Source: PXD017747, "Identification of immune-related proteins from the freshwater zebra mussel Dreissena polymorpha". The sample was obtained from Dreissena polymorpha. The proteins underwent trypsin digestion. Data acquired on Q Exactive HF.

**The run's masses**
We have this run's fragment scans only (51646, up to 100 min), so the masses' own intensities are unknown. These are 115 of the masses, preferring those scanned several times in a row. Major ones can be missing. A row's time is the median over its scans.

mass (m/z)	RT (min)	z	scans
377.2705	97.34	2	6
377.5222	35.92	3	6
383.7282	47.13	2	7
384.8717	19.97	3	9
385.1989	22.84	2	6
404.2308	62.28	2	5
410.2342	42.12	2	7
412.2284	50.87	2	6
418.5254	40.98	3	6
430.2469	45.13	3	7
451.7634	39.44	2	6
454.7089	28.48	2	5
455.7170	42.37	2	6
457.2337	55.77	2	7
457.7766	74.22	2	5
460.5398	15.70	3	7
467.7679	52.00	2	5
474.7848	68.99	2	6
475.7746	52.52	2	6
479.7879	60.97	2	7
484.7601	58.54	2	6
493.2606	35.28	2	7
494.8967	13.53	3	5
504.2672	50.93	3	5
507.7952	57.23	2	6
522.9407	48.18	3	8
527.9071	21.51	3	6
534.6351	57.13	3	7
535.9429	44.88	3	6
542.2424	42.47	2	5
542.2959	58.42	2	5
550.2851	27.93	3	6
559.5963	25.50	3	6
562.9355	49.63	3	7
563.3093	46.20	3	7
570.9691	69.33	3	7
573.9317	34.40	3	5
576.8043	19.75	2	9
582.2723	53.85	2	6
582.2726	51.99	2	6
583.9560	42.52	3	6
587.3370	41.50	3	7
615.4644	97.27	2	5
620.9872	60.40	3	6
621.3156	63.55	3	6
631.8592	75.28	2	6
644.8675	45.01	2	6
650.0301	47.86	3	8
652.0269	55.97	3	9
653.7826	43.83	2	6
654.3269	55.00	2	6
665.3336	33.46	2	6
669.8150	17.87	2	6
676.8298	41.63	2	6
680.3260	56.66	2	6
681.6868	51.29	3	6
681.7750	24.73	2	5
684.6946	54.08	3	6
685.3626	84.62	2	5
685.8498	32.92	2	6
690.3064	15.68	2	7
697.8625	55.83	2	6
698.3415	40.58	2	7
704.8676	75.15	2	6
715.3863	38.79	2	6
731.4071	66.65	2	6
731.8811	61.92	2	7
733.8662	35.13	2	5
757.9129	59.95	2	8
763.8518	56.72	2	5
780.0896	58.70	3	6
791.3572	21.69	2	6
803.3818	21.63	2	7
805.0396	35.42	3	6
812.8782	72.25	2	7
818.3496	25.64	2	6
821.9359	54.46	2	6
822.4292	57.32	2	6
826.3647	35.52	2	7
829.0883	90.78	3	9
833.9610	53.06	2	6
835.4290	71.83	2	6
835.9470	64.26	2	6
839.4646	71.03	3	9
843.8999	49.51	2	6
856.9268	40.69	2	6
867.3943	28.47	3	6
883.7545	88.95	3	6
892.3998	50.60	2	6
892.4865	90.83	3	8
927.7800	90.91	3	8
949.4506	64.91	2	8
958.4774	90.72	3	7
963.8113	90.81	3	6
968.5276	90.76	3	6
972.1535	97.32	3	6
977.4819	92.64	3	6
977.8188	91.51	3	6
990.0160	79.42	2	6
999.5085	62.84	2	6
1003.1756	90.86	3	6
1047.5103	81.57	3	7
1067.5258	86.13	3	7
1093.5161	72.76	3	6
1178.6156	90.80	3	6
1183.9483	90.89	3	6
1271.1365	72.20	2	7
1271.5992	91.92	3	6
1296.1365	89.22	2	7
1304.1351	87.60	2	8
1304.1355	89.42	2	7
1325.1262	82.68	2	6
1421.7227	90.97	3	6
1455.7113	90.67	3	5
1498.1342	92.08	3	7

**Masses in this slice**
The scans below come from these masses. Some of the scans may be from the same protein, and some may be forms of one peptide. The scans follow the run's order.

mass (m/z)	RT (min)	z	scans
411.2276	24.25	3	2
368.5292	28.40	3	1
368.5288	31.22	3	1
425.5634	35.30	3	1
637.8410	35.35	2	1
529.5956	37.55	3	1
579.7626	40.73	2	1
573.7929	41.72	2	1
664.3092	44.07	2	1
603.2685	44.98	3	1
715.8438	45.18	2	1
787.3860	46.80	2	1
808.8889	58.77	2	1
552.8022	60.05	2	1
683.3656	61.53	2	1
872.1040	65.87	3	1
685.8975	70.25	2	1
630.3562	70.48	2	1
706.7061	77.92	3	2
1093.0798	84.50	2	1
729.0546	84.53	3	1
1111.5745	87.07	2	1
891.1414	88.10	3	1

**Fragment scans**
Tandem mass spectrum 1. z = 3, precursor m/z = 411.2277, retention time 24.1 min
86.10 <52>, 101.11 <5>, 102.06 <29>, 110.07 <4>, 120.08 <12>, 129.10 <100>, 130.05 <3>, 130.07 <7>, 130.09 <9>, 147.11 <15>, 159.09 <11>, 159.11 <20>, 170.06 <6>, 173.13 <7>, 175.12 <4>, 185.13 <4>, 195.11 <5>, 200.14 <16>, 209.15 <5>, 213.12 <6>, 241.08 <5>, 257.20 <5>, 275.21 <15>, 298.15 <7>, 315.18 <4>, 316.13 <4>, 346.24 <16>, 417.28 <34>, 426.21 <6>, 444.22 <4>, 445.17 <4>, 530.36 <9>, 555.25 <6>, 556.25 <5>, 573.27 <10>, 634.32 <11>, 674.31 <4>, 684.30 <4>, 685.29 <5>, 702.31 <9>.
Match: KWEEELAAKK (confident, 99%)
Source protein: Arginine kinase (DPMN_045310, A0A9D4I1A3)
Matched peaks: 147.11 is y1 | 275.21 is y2 | 346.24 is y3 | 417.28 is y4 | 209.15 is y4++ | 530.36 is y5 | 315.18 is b2 | 444.22 is b3 | 573.27 is b4 | 702.31 is b5 | 129.10 is y1-H2O | 130.09 is y1-NH3 | 257.20 is y2-H2O | 298.15 is b2-NH3 | 426.21 is b3-H2O | 555.25 is b4-H2O | 684.30 is b5-H2O | 685.29 is b5-NH3 | 101.11 is a1 | 674.31 is a5 | 185.13 is int. LA | 200.14 is int. AK | 316.13 is int. WE | 445.17 is int. WEE | 86.10 is Imm-L/I | 102.06 is Imm-E | 159.09 is Imm-W

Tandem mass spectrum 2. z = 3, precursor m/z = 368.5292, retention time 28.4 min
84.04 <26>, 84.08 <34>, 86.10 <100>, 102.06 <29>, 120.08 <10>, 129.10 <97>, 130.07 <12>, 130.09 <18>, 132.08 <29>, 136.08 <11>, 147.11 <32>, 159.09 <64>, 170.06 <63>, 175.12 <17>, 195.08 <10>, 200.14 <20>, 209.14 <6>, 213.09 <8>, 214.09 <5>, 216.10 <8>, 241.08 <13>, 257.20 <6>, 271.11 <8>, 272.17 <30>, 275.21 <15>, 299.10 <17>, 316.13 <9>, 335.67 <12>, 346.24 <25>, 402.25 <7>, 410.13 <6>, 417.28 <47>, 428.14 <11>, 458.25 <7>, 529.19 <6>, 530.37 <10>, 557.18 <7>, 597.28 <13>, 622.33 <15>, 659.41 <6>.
Compared with scan 1, this peptide measures about 128.10 Da lighter. Recurring here: scan 1's y1, y2, y3, y4, y4++ and y5. Moved by the same mass: that scan's b3 to 316.13 (b2 here).
Match: WEEELAAKK (confident, 99%)
Source protein: Arginine kinase (DPMN_045310, A0A9D4I1A3)
Matched peaks: 147.11 is y1 | 275.21 is y2 | 346.24 is y3 | 417.28 is y4 | 209.14 is y4++ | 530.37 is y5 | 659.41 is y6 | 316.13 is b2 | 129.10 is y1-H2O | 130.09 is y1-NH3 | 257.20 is y2-H2O | 84.04 is Imm-E-H2O | 84.08 is Imm-K-NH3 | 86.10 is Imm-L/I | 102.06 is Imm-E | 159.09 is Imm-W

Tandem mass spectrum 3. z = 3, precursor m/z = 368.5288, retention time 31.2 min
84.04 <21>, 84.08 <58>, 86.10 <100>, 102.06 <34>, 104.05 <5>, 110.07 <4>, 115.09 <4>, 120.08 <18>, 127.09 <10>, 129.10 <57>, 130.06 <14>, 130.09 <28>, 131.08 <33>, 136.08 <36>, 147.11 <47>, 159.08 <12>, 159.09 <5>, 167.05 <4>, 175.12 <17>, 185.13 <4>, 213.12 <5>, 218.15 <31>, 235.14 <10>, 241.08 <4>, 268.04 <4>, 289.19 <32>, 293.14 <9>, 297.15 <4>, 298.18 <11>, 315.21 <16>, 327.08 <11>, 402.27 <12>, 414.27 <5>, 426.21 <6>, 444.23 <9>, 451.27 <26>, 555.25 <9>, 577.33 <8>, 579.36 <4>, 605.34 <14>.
Against scan 1, the neutral mass is about 128.10 Da lighter. Shared peaks include that scan's b3 and y1. Moved by the same mass: scan 1's y3 to 218.15 (y2 here), y4 to 289.19 (y3 here), y5 to 402.27 (y4 here).
Match: KWEEELAAK (confident, 99%)
Source protein: Arginine kinase (DPMN_045310, A0A9D4I1A3)
Matched peaks: 147.11 is y1 | 218.15 is y2 | 289.19 is y3 | 402.27 is y4 | 444.23 is b3 | 129.10 is y1-H2O | 130.09 is y1-NH3 | 426.21 is b3-H2O | 555.25 is b4-H2O | 84.04 is Imm-E-H2O | 84.08 is Imm-K-NH3 | 86.10 is Imm-L/I | 102.06 is Imm-E | 159.09 is Imm-W

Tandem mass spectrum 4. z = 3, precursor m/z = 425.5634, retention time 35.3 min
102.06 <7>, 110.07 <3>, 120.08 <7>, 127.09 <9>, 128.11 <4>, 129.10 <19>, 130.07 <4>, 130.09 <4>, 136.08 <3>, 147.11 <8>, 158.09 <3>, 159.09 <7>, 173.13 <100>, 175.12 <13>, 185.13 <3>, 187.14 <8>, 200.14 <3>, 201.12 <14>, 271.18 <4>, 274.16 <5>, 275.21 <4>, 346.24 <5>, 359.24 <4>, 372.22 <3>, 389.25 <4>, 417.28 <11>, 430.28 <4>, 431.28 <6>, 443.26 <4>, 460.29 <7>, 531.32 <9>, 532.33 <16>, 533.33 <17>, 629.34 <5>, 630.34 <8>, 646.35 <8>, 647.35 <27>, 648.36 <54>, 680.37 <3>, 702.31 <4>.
Match: KWEEELAAK[+43.0058]K (doubtful, 30%) / K[+43.0058]WEEELAAKK (doubtful, 5%)
Same sequence; the site is what is uncertain.
Source protein: Arginine kinase (DPMN_045310, A0A9D4I1A3), if the peptide is right
Matched peaks under the best match: 147.11 is y1 | 389.25 is y3 | 460.29 is y4 | 158.09 is b2++ | 702.31 is b5 | 129.10 is y1-H2O | 130.09 is y1-NH3 | 372.22 is y3-NH3 | 443.26 is y4-NH3 | 102.06 is Imm-E | 159.09 is Imm-W

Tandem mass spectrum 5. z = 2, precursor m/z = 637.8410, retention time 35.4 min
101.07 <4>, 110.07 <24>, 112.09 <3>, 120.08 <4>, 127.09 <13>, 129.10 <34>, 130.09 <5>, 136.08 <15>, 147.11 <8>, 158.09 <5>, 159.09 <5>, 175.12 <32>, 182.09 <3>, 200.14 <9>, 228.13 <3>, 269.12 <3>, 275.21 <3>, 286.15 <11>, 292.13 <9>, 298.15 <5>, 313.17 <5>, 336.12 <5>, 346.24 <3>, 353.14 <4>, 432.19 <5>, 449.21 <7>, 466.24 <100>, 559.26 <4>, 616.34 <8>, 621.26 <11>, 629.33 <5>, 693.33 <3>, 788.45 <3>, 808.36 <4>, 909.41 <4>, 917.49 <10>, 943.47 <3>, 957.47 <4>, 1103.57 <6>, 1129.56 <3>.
Match: unknown

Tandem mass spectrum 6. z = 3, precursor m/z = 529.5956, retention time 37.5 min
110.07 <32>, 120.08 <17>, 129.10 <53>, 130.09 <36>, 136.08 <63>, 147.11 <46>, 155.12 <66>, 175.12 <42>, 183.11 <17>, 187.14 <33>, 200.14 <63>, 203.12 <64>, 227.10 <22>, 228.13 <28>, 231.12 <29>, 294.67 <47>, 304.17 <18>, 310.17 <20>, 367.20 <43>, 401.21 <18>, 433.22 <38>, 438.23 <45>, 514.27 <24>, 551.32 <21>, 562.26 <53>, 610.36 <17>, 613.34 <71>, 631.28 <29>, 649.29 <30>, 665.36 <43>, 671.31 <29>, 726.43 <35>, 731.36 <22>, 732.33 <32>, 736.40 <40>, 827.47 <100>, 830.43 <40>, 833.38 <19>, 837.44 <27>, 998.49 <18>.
Match: RFEESTTANLAGYK (fairly confident, 90%)
Source protein: Uncharacterized protein (DPMN_184286, A0A9D4DIW3)
Matched peaks: 147.11 is y1 | 310.17 is y2 | 367.20 is y3 | 438.23 is y4 | 551.32 is y5 | 665.36 is y6 | 736.40 is y7 | 837.44 is y8 | 304.17 is b2 | 433.22 is b3 | 562.26 is b4 | 649.29 is b5 | 129.10 is y1-H2O | 130.09 is y1-NH3 | 631.28 is b5-H2O | 732.33 is b6-H2O | 833.38 is b7-H2O | 200.14 is int. NL-CO | 228.13 is int. NL | 120.08 is Imm-F | 136.08 is Imm-Y

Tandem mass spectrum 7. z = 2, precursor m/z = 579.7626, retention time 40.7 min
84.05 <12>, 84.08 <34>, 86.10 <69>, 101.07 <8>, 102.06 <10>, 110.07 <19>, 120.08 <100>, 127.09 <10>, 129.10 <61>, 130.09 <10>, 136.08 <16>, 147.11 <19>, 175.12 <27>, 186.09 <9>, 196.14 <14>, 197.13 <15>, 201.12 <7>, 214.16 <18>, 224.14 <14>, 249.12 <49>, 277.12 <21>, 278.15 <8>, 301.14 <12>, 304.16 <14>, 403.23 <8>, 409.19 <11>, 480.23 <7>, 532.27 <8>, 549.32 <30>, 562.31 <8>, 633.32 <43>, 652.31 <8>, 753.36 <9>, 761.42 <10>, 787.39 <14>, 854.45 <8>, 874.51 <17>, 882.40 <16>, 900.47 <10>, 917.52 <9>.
Match: FEETTAAMMK (confident, 99%)
Source protein: Uncharacterized protein (DPMN_184286, A0A9D4DIW3)
Matched peaks: 147.11 is y1 | 278.15 is y2 | 409.19 is y3 | 480.23 is y4 | 652.31 is y6 | 753.36 is y7 | 882.40 is y8 | 277.12 is b2 | 129.10 is y1-H2O | 130.09 is y1-NH3 | 249.12 is a2 | 84.05 is Imm-E-H2O | 84.08 is Imm-K-NH3 | 102.06 is Imm-E | 120.08 is Imm-F

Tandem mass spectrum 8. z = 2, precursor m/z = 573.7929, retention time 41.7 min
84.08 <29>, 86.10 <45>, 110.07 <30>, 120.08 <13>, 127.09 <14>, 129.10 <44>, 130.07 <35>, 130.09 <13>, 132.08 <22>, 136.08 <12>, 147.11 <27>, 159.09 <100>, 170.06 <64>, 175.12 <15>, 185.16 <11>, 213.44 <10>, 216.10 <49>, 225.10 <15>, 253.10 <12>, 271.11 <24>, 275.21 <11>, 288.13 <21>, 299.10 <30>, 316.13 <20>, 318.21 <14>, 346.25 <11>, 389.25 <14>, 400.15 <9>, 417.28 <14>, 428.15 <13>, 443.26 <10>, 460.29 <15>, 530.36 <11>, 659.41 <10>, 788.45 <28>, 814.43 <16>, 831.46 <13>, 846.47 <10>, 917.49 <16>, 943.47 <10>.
Match: unknown

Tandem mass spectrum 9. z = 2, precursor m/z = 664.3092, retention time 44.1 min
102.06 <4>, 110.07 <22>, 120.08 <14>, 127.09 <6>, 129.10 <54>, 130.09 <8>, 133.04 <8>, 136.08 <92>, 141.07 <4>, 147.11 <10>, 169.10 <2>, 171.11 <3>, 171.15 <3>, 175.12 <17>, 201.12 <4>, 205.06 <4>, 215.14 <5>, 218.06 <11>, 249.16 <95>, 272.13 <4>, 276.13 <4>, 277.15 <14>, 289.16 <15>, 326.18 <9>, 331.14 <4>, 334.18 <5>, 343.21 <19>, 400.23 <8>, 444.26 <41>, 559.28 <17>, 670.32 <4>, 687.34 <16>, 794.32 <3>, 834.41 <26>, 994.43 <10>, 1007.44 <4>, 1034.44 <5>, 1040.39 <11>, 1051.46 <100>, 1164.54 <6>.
Match: YIGC[+57.0215]FQDTPAR (confident, 99%)
Source protein: a variant or close relative of EGF-like domain-containing protein (DPMN_134442, A0A9D4FX79)
Matched peaks: 175.12 is y1 | 343.21 is y3 | 444.26 is y4 | 559.28 is y5 | 687.34 is y6 | 834.41 is y7 | 994.43 is y8 | 1051.46 is y9 | 1164.54 is y10 | 277.15 is b2 | 334.18 is b3 | 326.18 is y3-NH3 | 670.32 is y6-NH3 | 1034.44 is y9-NH3 | 249.16 is a2 | 169.10 is int. PA | 171.11 is int. IG | 218.06 is int. GC[+57.0215] | 276.13 is int. FQ | 331.14 is int. IGC[+57.0215] | 120.08 is Imm-F | 133.04 is Imm-C(cam) | 136.08 is Imm-Y

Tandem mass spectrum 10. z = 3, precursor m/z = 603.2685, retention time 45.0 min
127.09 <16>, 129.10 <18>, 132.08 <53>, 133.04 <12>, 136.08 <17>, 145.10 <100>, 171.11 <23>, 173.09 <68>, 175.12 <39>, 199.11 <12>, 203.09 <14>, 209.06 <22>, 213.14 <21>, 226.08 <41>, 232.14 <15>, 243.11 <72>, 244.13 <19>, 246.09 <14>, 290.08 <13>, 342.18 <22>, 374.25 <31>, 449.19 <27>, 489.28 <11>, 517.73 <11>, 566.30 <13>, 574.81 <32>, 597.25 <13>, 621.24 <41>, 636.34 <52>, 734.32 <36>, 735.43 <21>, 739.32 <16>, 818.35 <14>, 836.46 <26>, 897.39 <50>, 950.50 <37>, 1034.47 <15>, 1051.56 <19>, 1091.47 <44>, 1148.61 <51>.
Match: TAAAC[+57.0215]ELGHYIGDNC[+57.0215]R (confident, 99%)
Source protein: Uncharacterized protein (DPMN_052485, A0A9D4CJS7)
Matched peaks: 175.12 is y1 | 449.19 is y3 | 621.24 is y5 | 734.32 is y6 | 897.39 is y7 | 517.73 is y8++ | 1091.47 is y9 | 818.35 is y14++ | 173.09 is b2 | 244.13 is b3 | 145.10 is a2 | 171.11 is int. LG | 290.08 is int. C[+57.0215]E | 133.04 is Imm-C(cam) | 136.08 is Imm-Y
Probable co-eluting peptide: NQVAMNPTNTVFDAKR/3 at m/z 602.64, with 243.11 is b2 | 342.18 is b3 | 374.25 is y3 | 489.28 is y4 | 636.34 is y5 | 836.46 is y7 | 950.50 is y8 | 1148.61 is y10

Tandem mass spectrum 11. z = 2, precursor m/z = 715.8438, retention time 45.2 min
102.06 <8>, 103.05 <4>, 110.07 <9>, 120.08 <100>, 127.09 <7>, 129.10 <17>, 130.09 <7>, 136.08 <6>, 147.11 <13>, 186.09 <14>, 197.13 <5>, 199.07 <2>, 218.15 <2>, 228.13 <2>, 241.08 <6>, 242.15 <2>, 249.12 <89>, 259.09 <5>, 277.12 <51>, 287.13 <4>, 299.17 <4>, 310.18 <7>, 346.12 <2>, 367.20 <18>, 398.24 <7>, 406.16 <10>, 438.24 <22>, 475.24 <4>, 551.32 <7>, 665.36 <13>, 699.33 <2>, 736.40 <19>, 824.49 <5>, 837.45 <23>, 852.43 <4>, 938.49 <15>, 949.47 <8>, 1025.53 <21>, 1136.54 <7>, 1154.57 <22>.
Relative to scan 6, the neutral mass is about 156.09 Da lighter. The peaks in common include scan 6's y1, y2, y3, y4, y5, y6, y7 and y8. Moved by the same mass: scan 6's b3 to 277.12 (b2 here), b4 to 406.16 (b3 here).
Match: FEESTTANLAGYK (confident, 99%)
Source protein: Uncharacterized protein (DPMN_184286, A0A9D4DIW3)
Matched peaks: 147.11 is y1 | 310.18 is y2 | 367.20 is y3 | 438.24 is y4 | 551.32 is y5 | 665.36 is y6 | 736.40 is y7 | 837.45 is y8 | 938.49 is y9 | 1025.53 is y10 | 1154.57 is y11 | 277.12 is b2 | 406.16 is b3 | 129.10 is y1-H2O | 130.09 is y1-NH3 | 249.12 is a2 | 228.13 is int. NL | 241.08 is int. EE-H2O | 242.15 is int. LAG | 259.09 is int. EE | 287.13 is int. TAN | 299.17 is int. ANL | 346.12 is int. EES | 102.06 is Imm-E | 120.08 is Imm-F | 136.08 is Imm-Y

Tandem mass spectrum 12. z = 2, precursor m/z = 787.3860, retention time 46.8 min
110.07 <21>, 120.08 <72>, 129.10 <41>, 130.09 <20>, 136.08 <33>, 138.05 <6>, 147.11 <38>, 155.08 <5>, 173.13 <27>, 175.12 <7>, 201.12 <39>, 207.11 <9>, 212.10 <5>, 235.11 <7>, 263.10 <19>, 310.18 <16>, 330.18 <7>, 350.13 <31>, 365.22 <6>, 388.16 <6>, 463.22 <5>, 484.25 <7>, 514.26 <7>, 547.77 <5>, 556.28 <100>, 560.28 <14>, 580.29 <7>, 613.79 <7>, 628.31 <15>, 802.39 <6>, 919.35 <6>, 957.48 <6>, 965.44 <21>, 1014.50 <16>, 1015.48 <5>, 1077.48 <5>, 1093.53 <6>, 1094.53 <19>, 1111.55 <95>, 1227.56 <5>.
Match: ISFDPGSNKNGFYK (confident, 99%)
Source protein: Macroglobulin domain-containing protein (DPMN_187125, A0A9D4DNF5)
Matched peaks: 147.11 is y1 | 310.18 is y2 | 514.26 is y4 | 628.31 is y5 | 957.48 is y8 | 1014.50 is y9 | 1111.55 is y10 | 556.28 is y10++ | 613.79 is y11++ | 201.12 is b2 | 463.22 is b4 | 129.10 is y1-H2O | 130.09 is y1-NH3 | 1094.53 is y10-NH3 | 547.77 is y10-NH3++ | 330.18 is b3-H2O | 173.13 is a2 | 155.08 is int. PG | 207.11 is int. SF-CO | 235.11 is int. SF | 263.10 is int. FD | 350.13 is int. SFD | 484.25 is int. PGSNK | 120.08 is Imm-F | 136.08 is Imm-Y

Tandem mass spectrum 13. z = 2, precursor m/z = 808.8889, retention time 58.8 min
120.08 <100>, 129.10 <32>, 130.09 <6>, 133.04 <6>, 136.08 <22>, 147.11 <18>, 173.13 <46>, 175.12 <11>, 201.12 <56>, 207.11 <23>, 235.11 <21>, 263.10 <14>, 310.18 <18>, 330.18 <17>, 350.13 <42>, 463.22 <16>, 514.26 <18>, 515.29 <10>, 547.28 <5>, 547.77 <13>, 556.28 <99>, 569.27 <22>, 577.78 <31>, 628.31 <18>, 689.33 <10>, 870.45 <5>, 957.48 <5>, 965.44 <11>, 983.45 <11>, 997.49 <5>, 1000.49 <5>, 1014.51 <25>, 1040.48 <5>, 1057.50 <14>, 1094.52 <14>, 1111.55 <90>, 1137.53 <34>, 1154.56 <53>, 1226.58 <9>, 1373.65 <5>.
Compared with scan 12, the neutral mass is about 43.01 Da heavier. Recurring here: that scan's b2, b4, y1, y2, y4 and y5. Shifted by that mass, divided by the ion's charge: scan 12's y8 to 1000.49, y9 to 1057.50, y10 to 1154.56, y10++ to 577.78.
Match: ISFDPGSNK[+43.0058]NGFYK (leaning, 75%)
Source protein: Macroglobulin domain-containing protein (DPMN_187125, A0A9D4DNF5), if the peptide is right
Matched peaks: 147.11 is y1 | 310.18 is y2 | 514.26 is y4 | 628.31 is y5 | 1000.49 is y8 | 1057.50 is y9 | 1154.56 is y10 | 577.78 is y10++ | 201.12 is b2 | 463.22 is b4 | 129.10 is y1-H2O | 130.09 is y1-NH3 | 983.45 is y8-NH3 | 1040.48 is y9-NH3 | 1137.53 is y10-NH3 | 569.27 is y10-NH3++ | 330.18 is b3-H2O | 173.13 is a2 | 207.11 is int. SF-CO | 235.11 is int. SF | 263.10 is int. FD | 350.13 is int. SFD | 120.08 is Imm-F | 136.08 is Imm-Y

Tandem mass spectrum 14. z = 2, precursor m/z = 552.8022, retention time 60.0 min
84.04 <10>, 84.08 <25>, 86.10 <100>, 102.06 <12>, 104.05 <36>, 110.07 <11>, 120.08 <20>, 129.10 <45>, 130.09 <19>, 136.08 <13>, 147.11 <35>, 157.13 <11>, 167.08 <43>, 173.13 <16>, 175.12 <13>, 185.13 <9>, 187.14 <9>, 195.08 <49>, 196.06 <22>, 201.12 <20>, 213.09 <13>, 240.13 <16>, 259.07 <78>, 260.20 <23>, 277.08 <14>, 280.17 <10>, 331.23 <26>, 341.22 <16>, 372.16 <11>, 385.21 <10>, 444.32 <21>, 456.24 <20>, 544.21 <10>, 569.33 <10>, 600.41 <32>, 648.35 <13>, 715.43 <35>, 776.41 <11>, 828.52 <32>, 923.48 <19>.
Match: EM[+15.9949]LDGVLAIK (confident, 99%)
Source protein: Arginine kinase (DPMN_045310, A0A9D4I1A3)
Matched peaks: 147.11 is y1 | 260.20 is y2 | 331.23 is y3 | 444.32 is y4 | 600.41 is y6 | 715.43 is y7 | 828.52 is y8 | 277.08 is b2 | 129.10 is y1-H2O | 130.09 is y1-NH3 | 213.09 is b2-CH4SO | 259.07 is b2-H2O | 372.16 is b3-H2O | 544.21 is b5-H2O | 102.06 is a1 | 157.13 is int. LA-CO | 185.13 is int. LA | 341.22 is int. GVLA | 385.21 is int. LDGV | 84.04 is Imm-E-H2O | 84.08 is Imm-K-NH3 | 86.10 is Imm-L/I | 104.05 is Imm-M

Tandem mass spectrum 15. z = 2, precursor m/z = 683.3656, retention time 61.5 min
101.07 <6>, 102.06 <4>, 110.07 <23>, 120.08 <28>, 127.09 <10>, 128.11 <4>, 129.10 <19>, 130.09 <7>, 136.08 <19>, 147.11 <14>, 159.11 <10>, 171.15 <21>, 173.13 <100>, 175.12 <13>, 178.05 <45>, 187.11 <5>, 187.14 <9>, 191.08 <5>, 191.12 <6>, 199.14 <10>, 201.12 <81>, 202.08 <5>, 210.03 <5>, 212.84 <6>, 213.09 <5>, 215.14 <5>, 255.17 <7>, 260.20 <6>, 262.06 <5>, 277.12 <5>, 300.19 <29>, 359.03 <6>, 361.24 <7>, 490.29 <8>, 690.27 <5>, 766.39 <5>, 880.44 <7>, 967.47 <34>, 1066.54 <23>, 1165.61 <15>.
Match: SIVVSNFEETIK (confident, 99%)
Source protein: 4-hydroxyphenylpyruvate dioxygenase (DPMN_100231, A0A9D4LGE7)
Matched peaks: 147.11 is y1 | 260.20 is y2 | 361.24 is y3 | 490.29 is y4 | 766.39 is y6 | 880.44 is y7 | 967.47 is y8 | 1066.54 is y9 | 1165.61 is y10 | 201.12 is b2 | 300.19 is b3 | 129.10 is y1-H2O | 130.09 is y1-NH3 | 173.13 is a2 | 159.11 is int. VS-CO | 171.15 is int. VV-CO | 187.11 is int. VS | 187.14 is int. TI-CO | 199.14 is int. VV | 202.08 is int. SN | 215.14 is int. TI | 277.12 is int. FE | 102.06 is Imm-E | 120.08 is Imm-F

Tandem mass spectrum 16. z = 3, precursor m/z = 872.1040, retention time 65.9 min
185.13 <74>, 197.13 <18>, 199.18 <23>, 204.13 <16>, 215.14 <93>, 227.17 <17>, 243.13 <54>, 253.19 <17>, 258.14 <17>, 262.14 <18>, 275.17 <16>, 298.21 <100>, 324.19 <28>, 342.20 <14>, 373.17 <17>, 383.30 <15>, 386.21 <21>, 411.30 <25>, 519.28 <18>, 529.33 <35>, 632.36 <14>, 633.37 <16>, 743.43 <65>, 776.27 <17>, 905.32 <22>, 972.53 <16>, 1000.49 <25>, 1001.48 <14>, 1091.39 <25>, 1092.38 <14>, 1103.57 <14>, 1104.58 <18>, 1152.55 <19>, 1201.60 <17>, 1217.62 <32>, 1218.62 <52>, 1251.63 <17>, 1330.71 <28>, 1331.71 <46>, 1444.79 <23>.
Match: no reliable match

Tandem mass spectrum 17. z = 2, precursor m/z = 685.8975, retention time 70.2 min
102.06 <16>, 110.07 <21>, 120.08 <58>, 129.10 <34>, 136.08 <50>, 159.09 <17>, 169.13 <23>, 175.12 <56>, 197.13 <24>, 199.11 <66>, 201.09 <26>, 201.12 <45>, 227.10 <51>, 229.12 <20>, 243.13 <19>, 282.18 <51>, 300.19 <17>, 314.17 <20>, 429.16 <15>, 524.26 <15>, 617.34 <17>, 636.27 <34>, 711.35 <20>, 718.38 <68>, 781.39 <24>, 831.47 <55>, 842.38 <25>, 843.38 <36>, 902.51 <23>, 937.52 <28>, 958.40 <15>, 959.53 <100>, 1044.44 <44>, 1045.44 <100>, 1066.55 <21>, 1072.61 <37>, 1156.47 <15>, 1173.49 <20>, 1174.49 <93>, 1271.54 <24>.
Match: AELLLLNAGVETK (fairly confident, 90%)
Source protein: Uncharacterized protein (DPMN_184286, A0A9D4DIW3)
Matched peaks: 718.38 is y7 | 831.47 is y8 | 201.09 is b2 | 314.17 is b3 | 129.10 is y1-H2O | 102.06 is Imm-E

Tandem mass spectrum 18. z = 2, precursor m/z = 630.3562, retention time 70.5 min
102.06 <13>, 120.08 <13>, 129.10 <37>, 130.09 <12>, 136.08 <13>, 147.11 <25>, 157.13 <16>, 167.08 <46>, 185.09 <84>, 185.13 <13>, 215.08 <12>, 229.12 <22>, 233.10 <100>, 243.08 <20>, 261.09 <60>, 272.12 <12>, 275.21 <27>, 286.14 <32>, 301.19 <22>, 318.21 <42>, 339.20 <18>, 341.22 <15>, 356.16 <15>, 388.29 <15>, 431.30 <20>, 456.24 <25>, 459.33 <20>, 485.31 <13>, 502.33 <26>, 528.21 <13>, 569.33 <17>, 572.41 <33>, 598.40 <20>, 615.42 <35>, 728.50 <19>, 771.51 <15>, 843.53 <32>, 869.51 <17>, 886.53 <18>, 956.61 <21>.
Match: EMLDGVLAIK[+43.0058]K (fairly confident, 90%)
Source protein: Arginine kinase (DPMN_045310, A0A9D4I1A3)
Matched peaks: 147.11 is y1 | 318.21 is y2 | 431.30 is y3 | 502.33 is y4 | 615.42 is y5 | 771.51 is y7 | 886.53 is y8 | 261.09 is b2 | 129.10 is y1-H2O | 130.09 is y1-NH3 | 301.19 is y2-NH3 | 485.31 is y4-NH3 | 598.40 is y5-NH3 | 869.51 is y8-NH3 | 243.08 is b2-H2O | 356.16 is b3-H2O | 528.21 is b5-H2O | 102.06 is a1 | 233.10 is a2 | 157.13 is int. LA-CO | 185.13 is int. LA | 229.12 is int. LD | 272.12 is int. DGV | 286.14 is int. LDG | 341.22 is int. GVLA

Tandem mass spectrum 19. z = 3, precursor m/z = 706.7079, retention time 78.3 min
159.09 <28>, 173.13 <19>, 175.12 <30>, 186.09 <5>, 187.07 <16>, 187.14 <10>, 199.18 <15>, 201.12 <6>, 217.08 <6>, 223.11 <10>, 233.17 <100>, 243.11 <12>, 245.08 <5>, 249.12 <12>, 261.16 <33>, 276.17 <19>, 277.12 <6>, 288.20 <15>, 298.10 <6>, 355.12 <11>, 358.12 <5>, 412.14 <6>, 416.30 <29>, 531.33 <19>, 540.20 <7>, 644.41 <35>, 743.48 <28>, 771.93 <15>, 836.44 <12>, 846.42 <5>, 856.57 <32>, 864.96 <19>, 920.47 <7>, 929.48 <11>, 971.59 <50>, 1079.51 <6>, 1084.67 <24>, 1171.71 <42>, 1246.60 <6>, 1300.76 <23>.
Match: LFEGEGGQESLDLVLDKLR (confident, 99%)
Source protein: TROVE domain-containing protein (DPMN_100593, A0A9D4LG75)
Matched peaks: 175.12 is y1 | 288.20 is y2 | 416.30 is y3 | 531.33 is y4 | 644.41 is y5 | 743.48 is y6 | 856.57 is y7 | 971.59 is y8 | 1084.67 is y9 | 1171.71 is y10 | 1300.76 is y11 | 771.93 is y14++ | 836.44 is y15++ | 864.96 is y16++ | 929.48 is y17++ | 261.16 is b2 | 920.47 is y17-H2O++ | 233.17 is a2 | 173.13 is int. SL-CO | 186.09 is int. GQ | 187.07 is int. EG | 201.12 is int. SL | 217.08 is int. ES | 243.11 is int. GGQ | 249.12 is int. FE-CO | 277.12 is int. FE

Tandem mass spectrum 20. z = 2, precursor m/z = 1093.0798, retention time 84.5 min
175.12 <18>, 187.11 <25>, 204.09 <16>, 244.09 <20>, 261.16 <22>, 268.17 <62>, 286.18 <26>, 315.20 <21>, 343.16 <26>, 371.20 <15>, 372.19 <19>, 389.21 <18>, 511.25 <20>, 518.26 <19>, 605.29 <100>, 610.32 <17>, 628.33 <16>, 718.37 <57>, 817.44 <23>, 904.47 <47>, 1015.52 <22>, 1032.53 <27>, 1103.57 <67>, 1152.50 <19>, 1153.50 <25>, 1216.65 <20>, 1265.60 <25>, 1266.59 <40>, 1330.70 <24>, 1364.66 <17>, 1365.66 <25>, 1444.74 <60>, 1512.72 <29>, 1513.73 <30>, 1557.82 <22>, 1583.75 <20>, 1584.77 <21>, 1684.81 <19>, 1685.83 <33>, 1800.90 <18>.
Match: VSVVDQINNLAQSVISEQNK (confident, 99%)
Source protein: Uncharacterized protein (DPMN_184286, A0A9D4DIW3)
Matched peaks: 261.16 is y2 | 389.21 is y3 | 518.26 is y4 | 605.29 is y5 | 718.37 is y6 | 817.44 is y7 | 904.47 is y8 | 1032.53 is y9 | 1103.57 is y10 | 1216.65 is y11 | 1330.70 is y12 | 1444.74 is y13 | 1557.82 is y14 | 1800.90 is y16 | 187.11 is b2 | 286.18 is b3 | 628.33 is b6 | 371.20 is y3-H2O | 372.19 is y3-NH3 | 1015.52 is y9-NH3 | 268.17 is b3-H2O | 610.32 is b6-H2O | 244.09 is int. DQ | 343.16 is int. VDQ

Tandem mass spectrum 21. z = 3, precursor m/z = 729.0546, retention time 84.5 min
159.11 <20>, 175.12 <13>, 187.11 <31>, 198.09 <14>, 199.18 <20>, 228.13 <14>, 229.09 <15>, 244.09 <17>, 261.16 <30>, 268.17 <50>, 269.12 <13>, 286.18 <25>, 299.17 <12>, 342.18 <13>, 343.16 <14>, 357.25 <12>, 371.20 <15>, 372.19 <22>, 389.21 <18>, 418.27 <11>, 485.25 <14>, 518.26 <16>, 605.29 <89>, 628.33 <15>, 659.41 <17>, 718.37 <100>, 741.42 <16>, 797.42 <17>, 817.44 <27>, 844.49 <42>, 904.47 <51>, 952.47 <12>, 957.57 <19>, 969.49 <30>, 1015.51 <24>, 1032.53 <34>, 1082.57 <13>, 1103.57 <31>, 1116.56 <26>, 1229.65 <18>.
The same neutral mass as scan 20, at another charge and at about the same time. Recurring here: that scan's y3, y4, y5, y6, y7, y8, y9 and y10.
Match: VSVVDQINNLAQSVISEQNK (confident, 99%)
Source protein: Uncharacterized protein (DPMN_184286, A0A9D4DIW3)
Matched peaks: 261.16 is y2 | 389.21 is y3 | 518.26 is y4 | 605.29 is y5 | 718.37 is y6 | 817.44 is y7 | 904.47 is y8 | 1032.53 is y9 | 1103.57 is y10 | 187.11 is b2 | 286.18 is b3 | 628.33 is b6 | 741.42 is b7 | 969.49 is b9 | 1082.57 is b10 | 371.20 is y3-H2O | 372.19 is y3-NH3 | 1015.51 is y9-NH3 | 268.17 is b3-H2O | 952.47 is b9-NH3 | 159.11 is a2 | 228.13 is int. IN | 229.09 is int. NN | 244.09 is int. DQ | 299.17 is int. NLA | 342.18 is int. INN | 343.16 is int. VDQ
Probable co-eluting peptide: KLPNATGDFTALINALQTAVK/3 at m/z 729.41, with 418.27 is y4 | 659.41 is y6 | 797.42 is b8 | 844.49 is y8 | 957.57 is y9 | 1116.56 is b11 | 1229.65 is b12

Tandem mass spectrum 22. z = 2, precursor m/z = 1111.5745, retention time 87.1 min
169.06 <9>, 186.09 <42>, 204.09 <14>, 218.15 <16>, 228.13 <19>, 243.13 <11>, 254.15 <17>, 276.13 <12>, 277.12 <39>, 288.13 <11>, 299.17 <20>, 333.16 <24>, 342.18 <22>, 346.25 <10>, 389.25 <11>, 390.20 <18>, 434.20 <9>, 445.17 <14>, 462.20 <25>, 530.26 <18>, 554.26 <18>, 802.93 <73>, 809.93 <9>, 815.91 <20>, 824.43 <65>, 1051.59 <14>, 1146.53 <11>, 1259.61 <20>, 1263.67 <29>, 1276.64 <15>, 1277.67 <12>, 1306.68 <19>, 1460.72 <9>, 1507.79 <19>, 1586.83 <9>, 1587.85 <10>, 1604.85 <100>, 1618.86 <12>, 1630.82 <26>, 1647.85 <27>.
Match: none found

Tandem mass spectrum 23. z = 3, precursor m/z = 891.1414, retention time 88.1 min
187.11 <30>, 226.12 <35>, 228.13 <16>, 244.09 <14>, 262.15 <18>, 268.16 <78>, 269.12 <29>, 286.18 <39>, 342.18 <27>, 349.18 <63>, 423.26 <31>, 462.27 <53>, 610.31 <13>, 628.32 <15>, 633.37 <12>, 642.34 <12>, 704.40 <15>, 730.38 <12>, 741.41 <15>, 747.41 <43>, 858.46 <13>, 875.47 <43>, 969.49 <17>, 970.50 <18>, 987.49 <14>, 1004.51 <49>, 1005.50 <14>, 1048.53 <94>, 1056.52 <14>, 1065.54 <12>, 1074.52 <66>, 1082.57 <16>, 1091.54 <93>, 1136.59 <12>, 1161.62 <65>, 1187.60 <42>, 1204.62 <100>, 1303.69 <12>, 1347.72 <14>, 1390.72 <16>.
Relative to scan 20, this peptide measures about 486.26 Da heavier. The peaks in common include that scan's b2, b3 and b6. Moved by the same mass: scan 20's y2 to 747.41 (y6 here), y3 to 875.47 (y7 here), y4 to 1004.51 (y8 here), y5 to 1091.54 (y9 here), y6 to 1204.62 (y10 here).
Match: VSVVDQINNLAQSVISEQNK[+43.0058]LSSR (fairly confident, 90%)
Source protein: Uncharacterized protein (DPMN_184286, A0A9D4DIW3)
Matched peaks: 262.15 is y2 | 349.18 is y3 | 462.27 is y4 | 633.37 is y5 | 747.41 is y6 | 875.47 is y7 | 1004.51 is y8 | 1091.54 is y9 | 1204.62 is y10 | 1303.69 is y11 | 1390.72 is y12 | 187.11 is b2 | 286.18 is b3 | 628.32 is b6 | 741.41 is b7 | 969.49 is b9 | 1082.57 is b10 | 730.38 is y6-NH3 | 987.49 is y8-NH3 | 1074.52 is y9-NH3 | 1187.60 is y10-NH3 | 268.16 is b3-H2O | 610.31 is b6-H2O | 1065.54 is b10-NH3 | 1136.59 is b11-NH3 | 228.13 is int. IN | 244.09 is int. DQ | 342.18 is int. INN | 970.50 is b9 isotope

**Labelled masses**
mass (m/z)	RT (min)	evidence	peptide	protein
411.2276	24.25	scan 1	KWEEELAAKK	Arginine kinase (A0A9D4I1A3)
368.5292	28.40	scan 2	WEEELAAKK	Arginine kinase (A0A9D4I1A3)
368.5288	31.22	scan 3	KWEEELAAK	Arginine kinase (A0A9D4I1A3)
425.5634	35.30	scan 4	KWEEELAAK[+43.0058]K (only a guess)	Arginine kinase (A0A9D4I1A3), if the peptide is right
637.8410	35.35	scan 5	unassigned	-
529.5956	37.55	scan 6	RFEESTTANLAGYK	Uncharacterized protein (A0A9D4DIW3)
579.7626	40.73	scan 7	FEETTAAMMK	Uncharacterized protein (A0A9D4DIW3)
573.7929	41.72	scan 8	unassigned	-
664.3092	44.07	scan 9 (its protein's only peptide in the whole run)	YIGC[+57.0215]FQDTPAR	a variant or close relative of EGF-like domain-containing protein (A0A9D4FX79) (rests on one peptide)
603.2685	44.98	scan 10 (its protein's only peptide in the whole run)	TAAAC[+57.0215]ELGHYIGDNC[+57.0215]R	Uncharacterized protein (A0A9D4CJS7) (rests on one peptide)
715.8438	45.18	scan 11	FEESTTANLAGYK	Uncharacterized protein (A0A9D4DIW3)
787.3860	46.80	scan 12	ISFDPGSNKNGFYK	Macroglobulin domain-containing protein (A0A9D4DNF5)
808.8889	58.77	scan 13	ISFDPGSNK[+43.0058]NGFYK (uncertain)	Macroglobulin domain-containing protein (A0A9D4DNF5), if the peptide is right
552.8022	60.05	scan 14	EM[+15.9949]LDGVLAIK	Arginine kinase (A0A9D4I1A3)
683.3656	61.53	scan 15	SIVVSNFEETIK	4-hydroxyphenylpyruvate dioxygenase (A0A9D4LGE7)
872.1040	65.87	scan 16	unassigned	-
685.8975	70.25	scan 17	AELLLLNAGVETK	Uncharacterized protein (A0A9D4DIW3)
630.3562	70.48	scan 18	EMLDGVLAIK[+43.0058]K	Arginine kinase (A0A9D4I1A3)
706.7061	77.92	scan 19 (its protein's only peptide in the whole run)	LFEGEGGQESLDLVLDKLR	TROVE domain-containing protein (A0A9D4LG75) (rests on one peptide)
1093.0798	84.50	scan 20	VSVVDQINNLAQSVISEQNK	Uncharacterized protein (A0A9D4DIW3)
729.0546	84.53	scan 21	VSVVDQINNLAQSVISEQNK	Uncharacterized protein (A0A9D4DIW3)
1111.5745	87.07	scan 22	unassigned	-
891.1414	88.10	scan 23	VSVVDQINNLAQSVISEQNK[+43.0058]LSSR	Uncharacterized protein (A0A9D4DIW3)

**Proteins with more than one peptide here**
- Scans 1, 2, 3, 14 and 18: 5 peptides of Arginine kinase (DPMN_045310, A0A9D4I1A3). These scans cover residues 746-765 of its 765 residues. Scan 4 may belong here too.
- Scans 6, 7, 11, 17, 20, 21 and 23: 6 peptides of Uncharacterized protein (DPMN_184286, A0A9D4DIW3). These scans cover residues 160-169, 182-205, 233-245 and 256-269 of its 615 residues.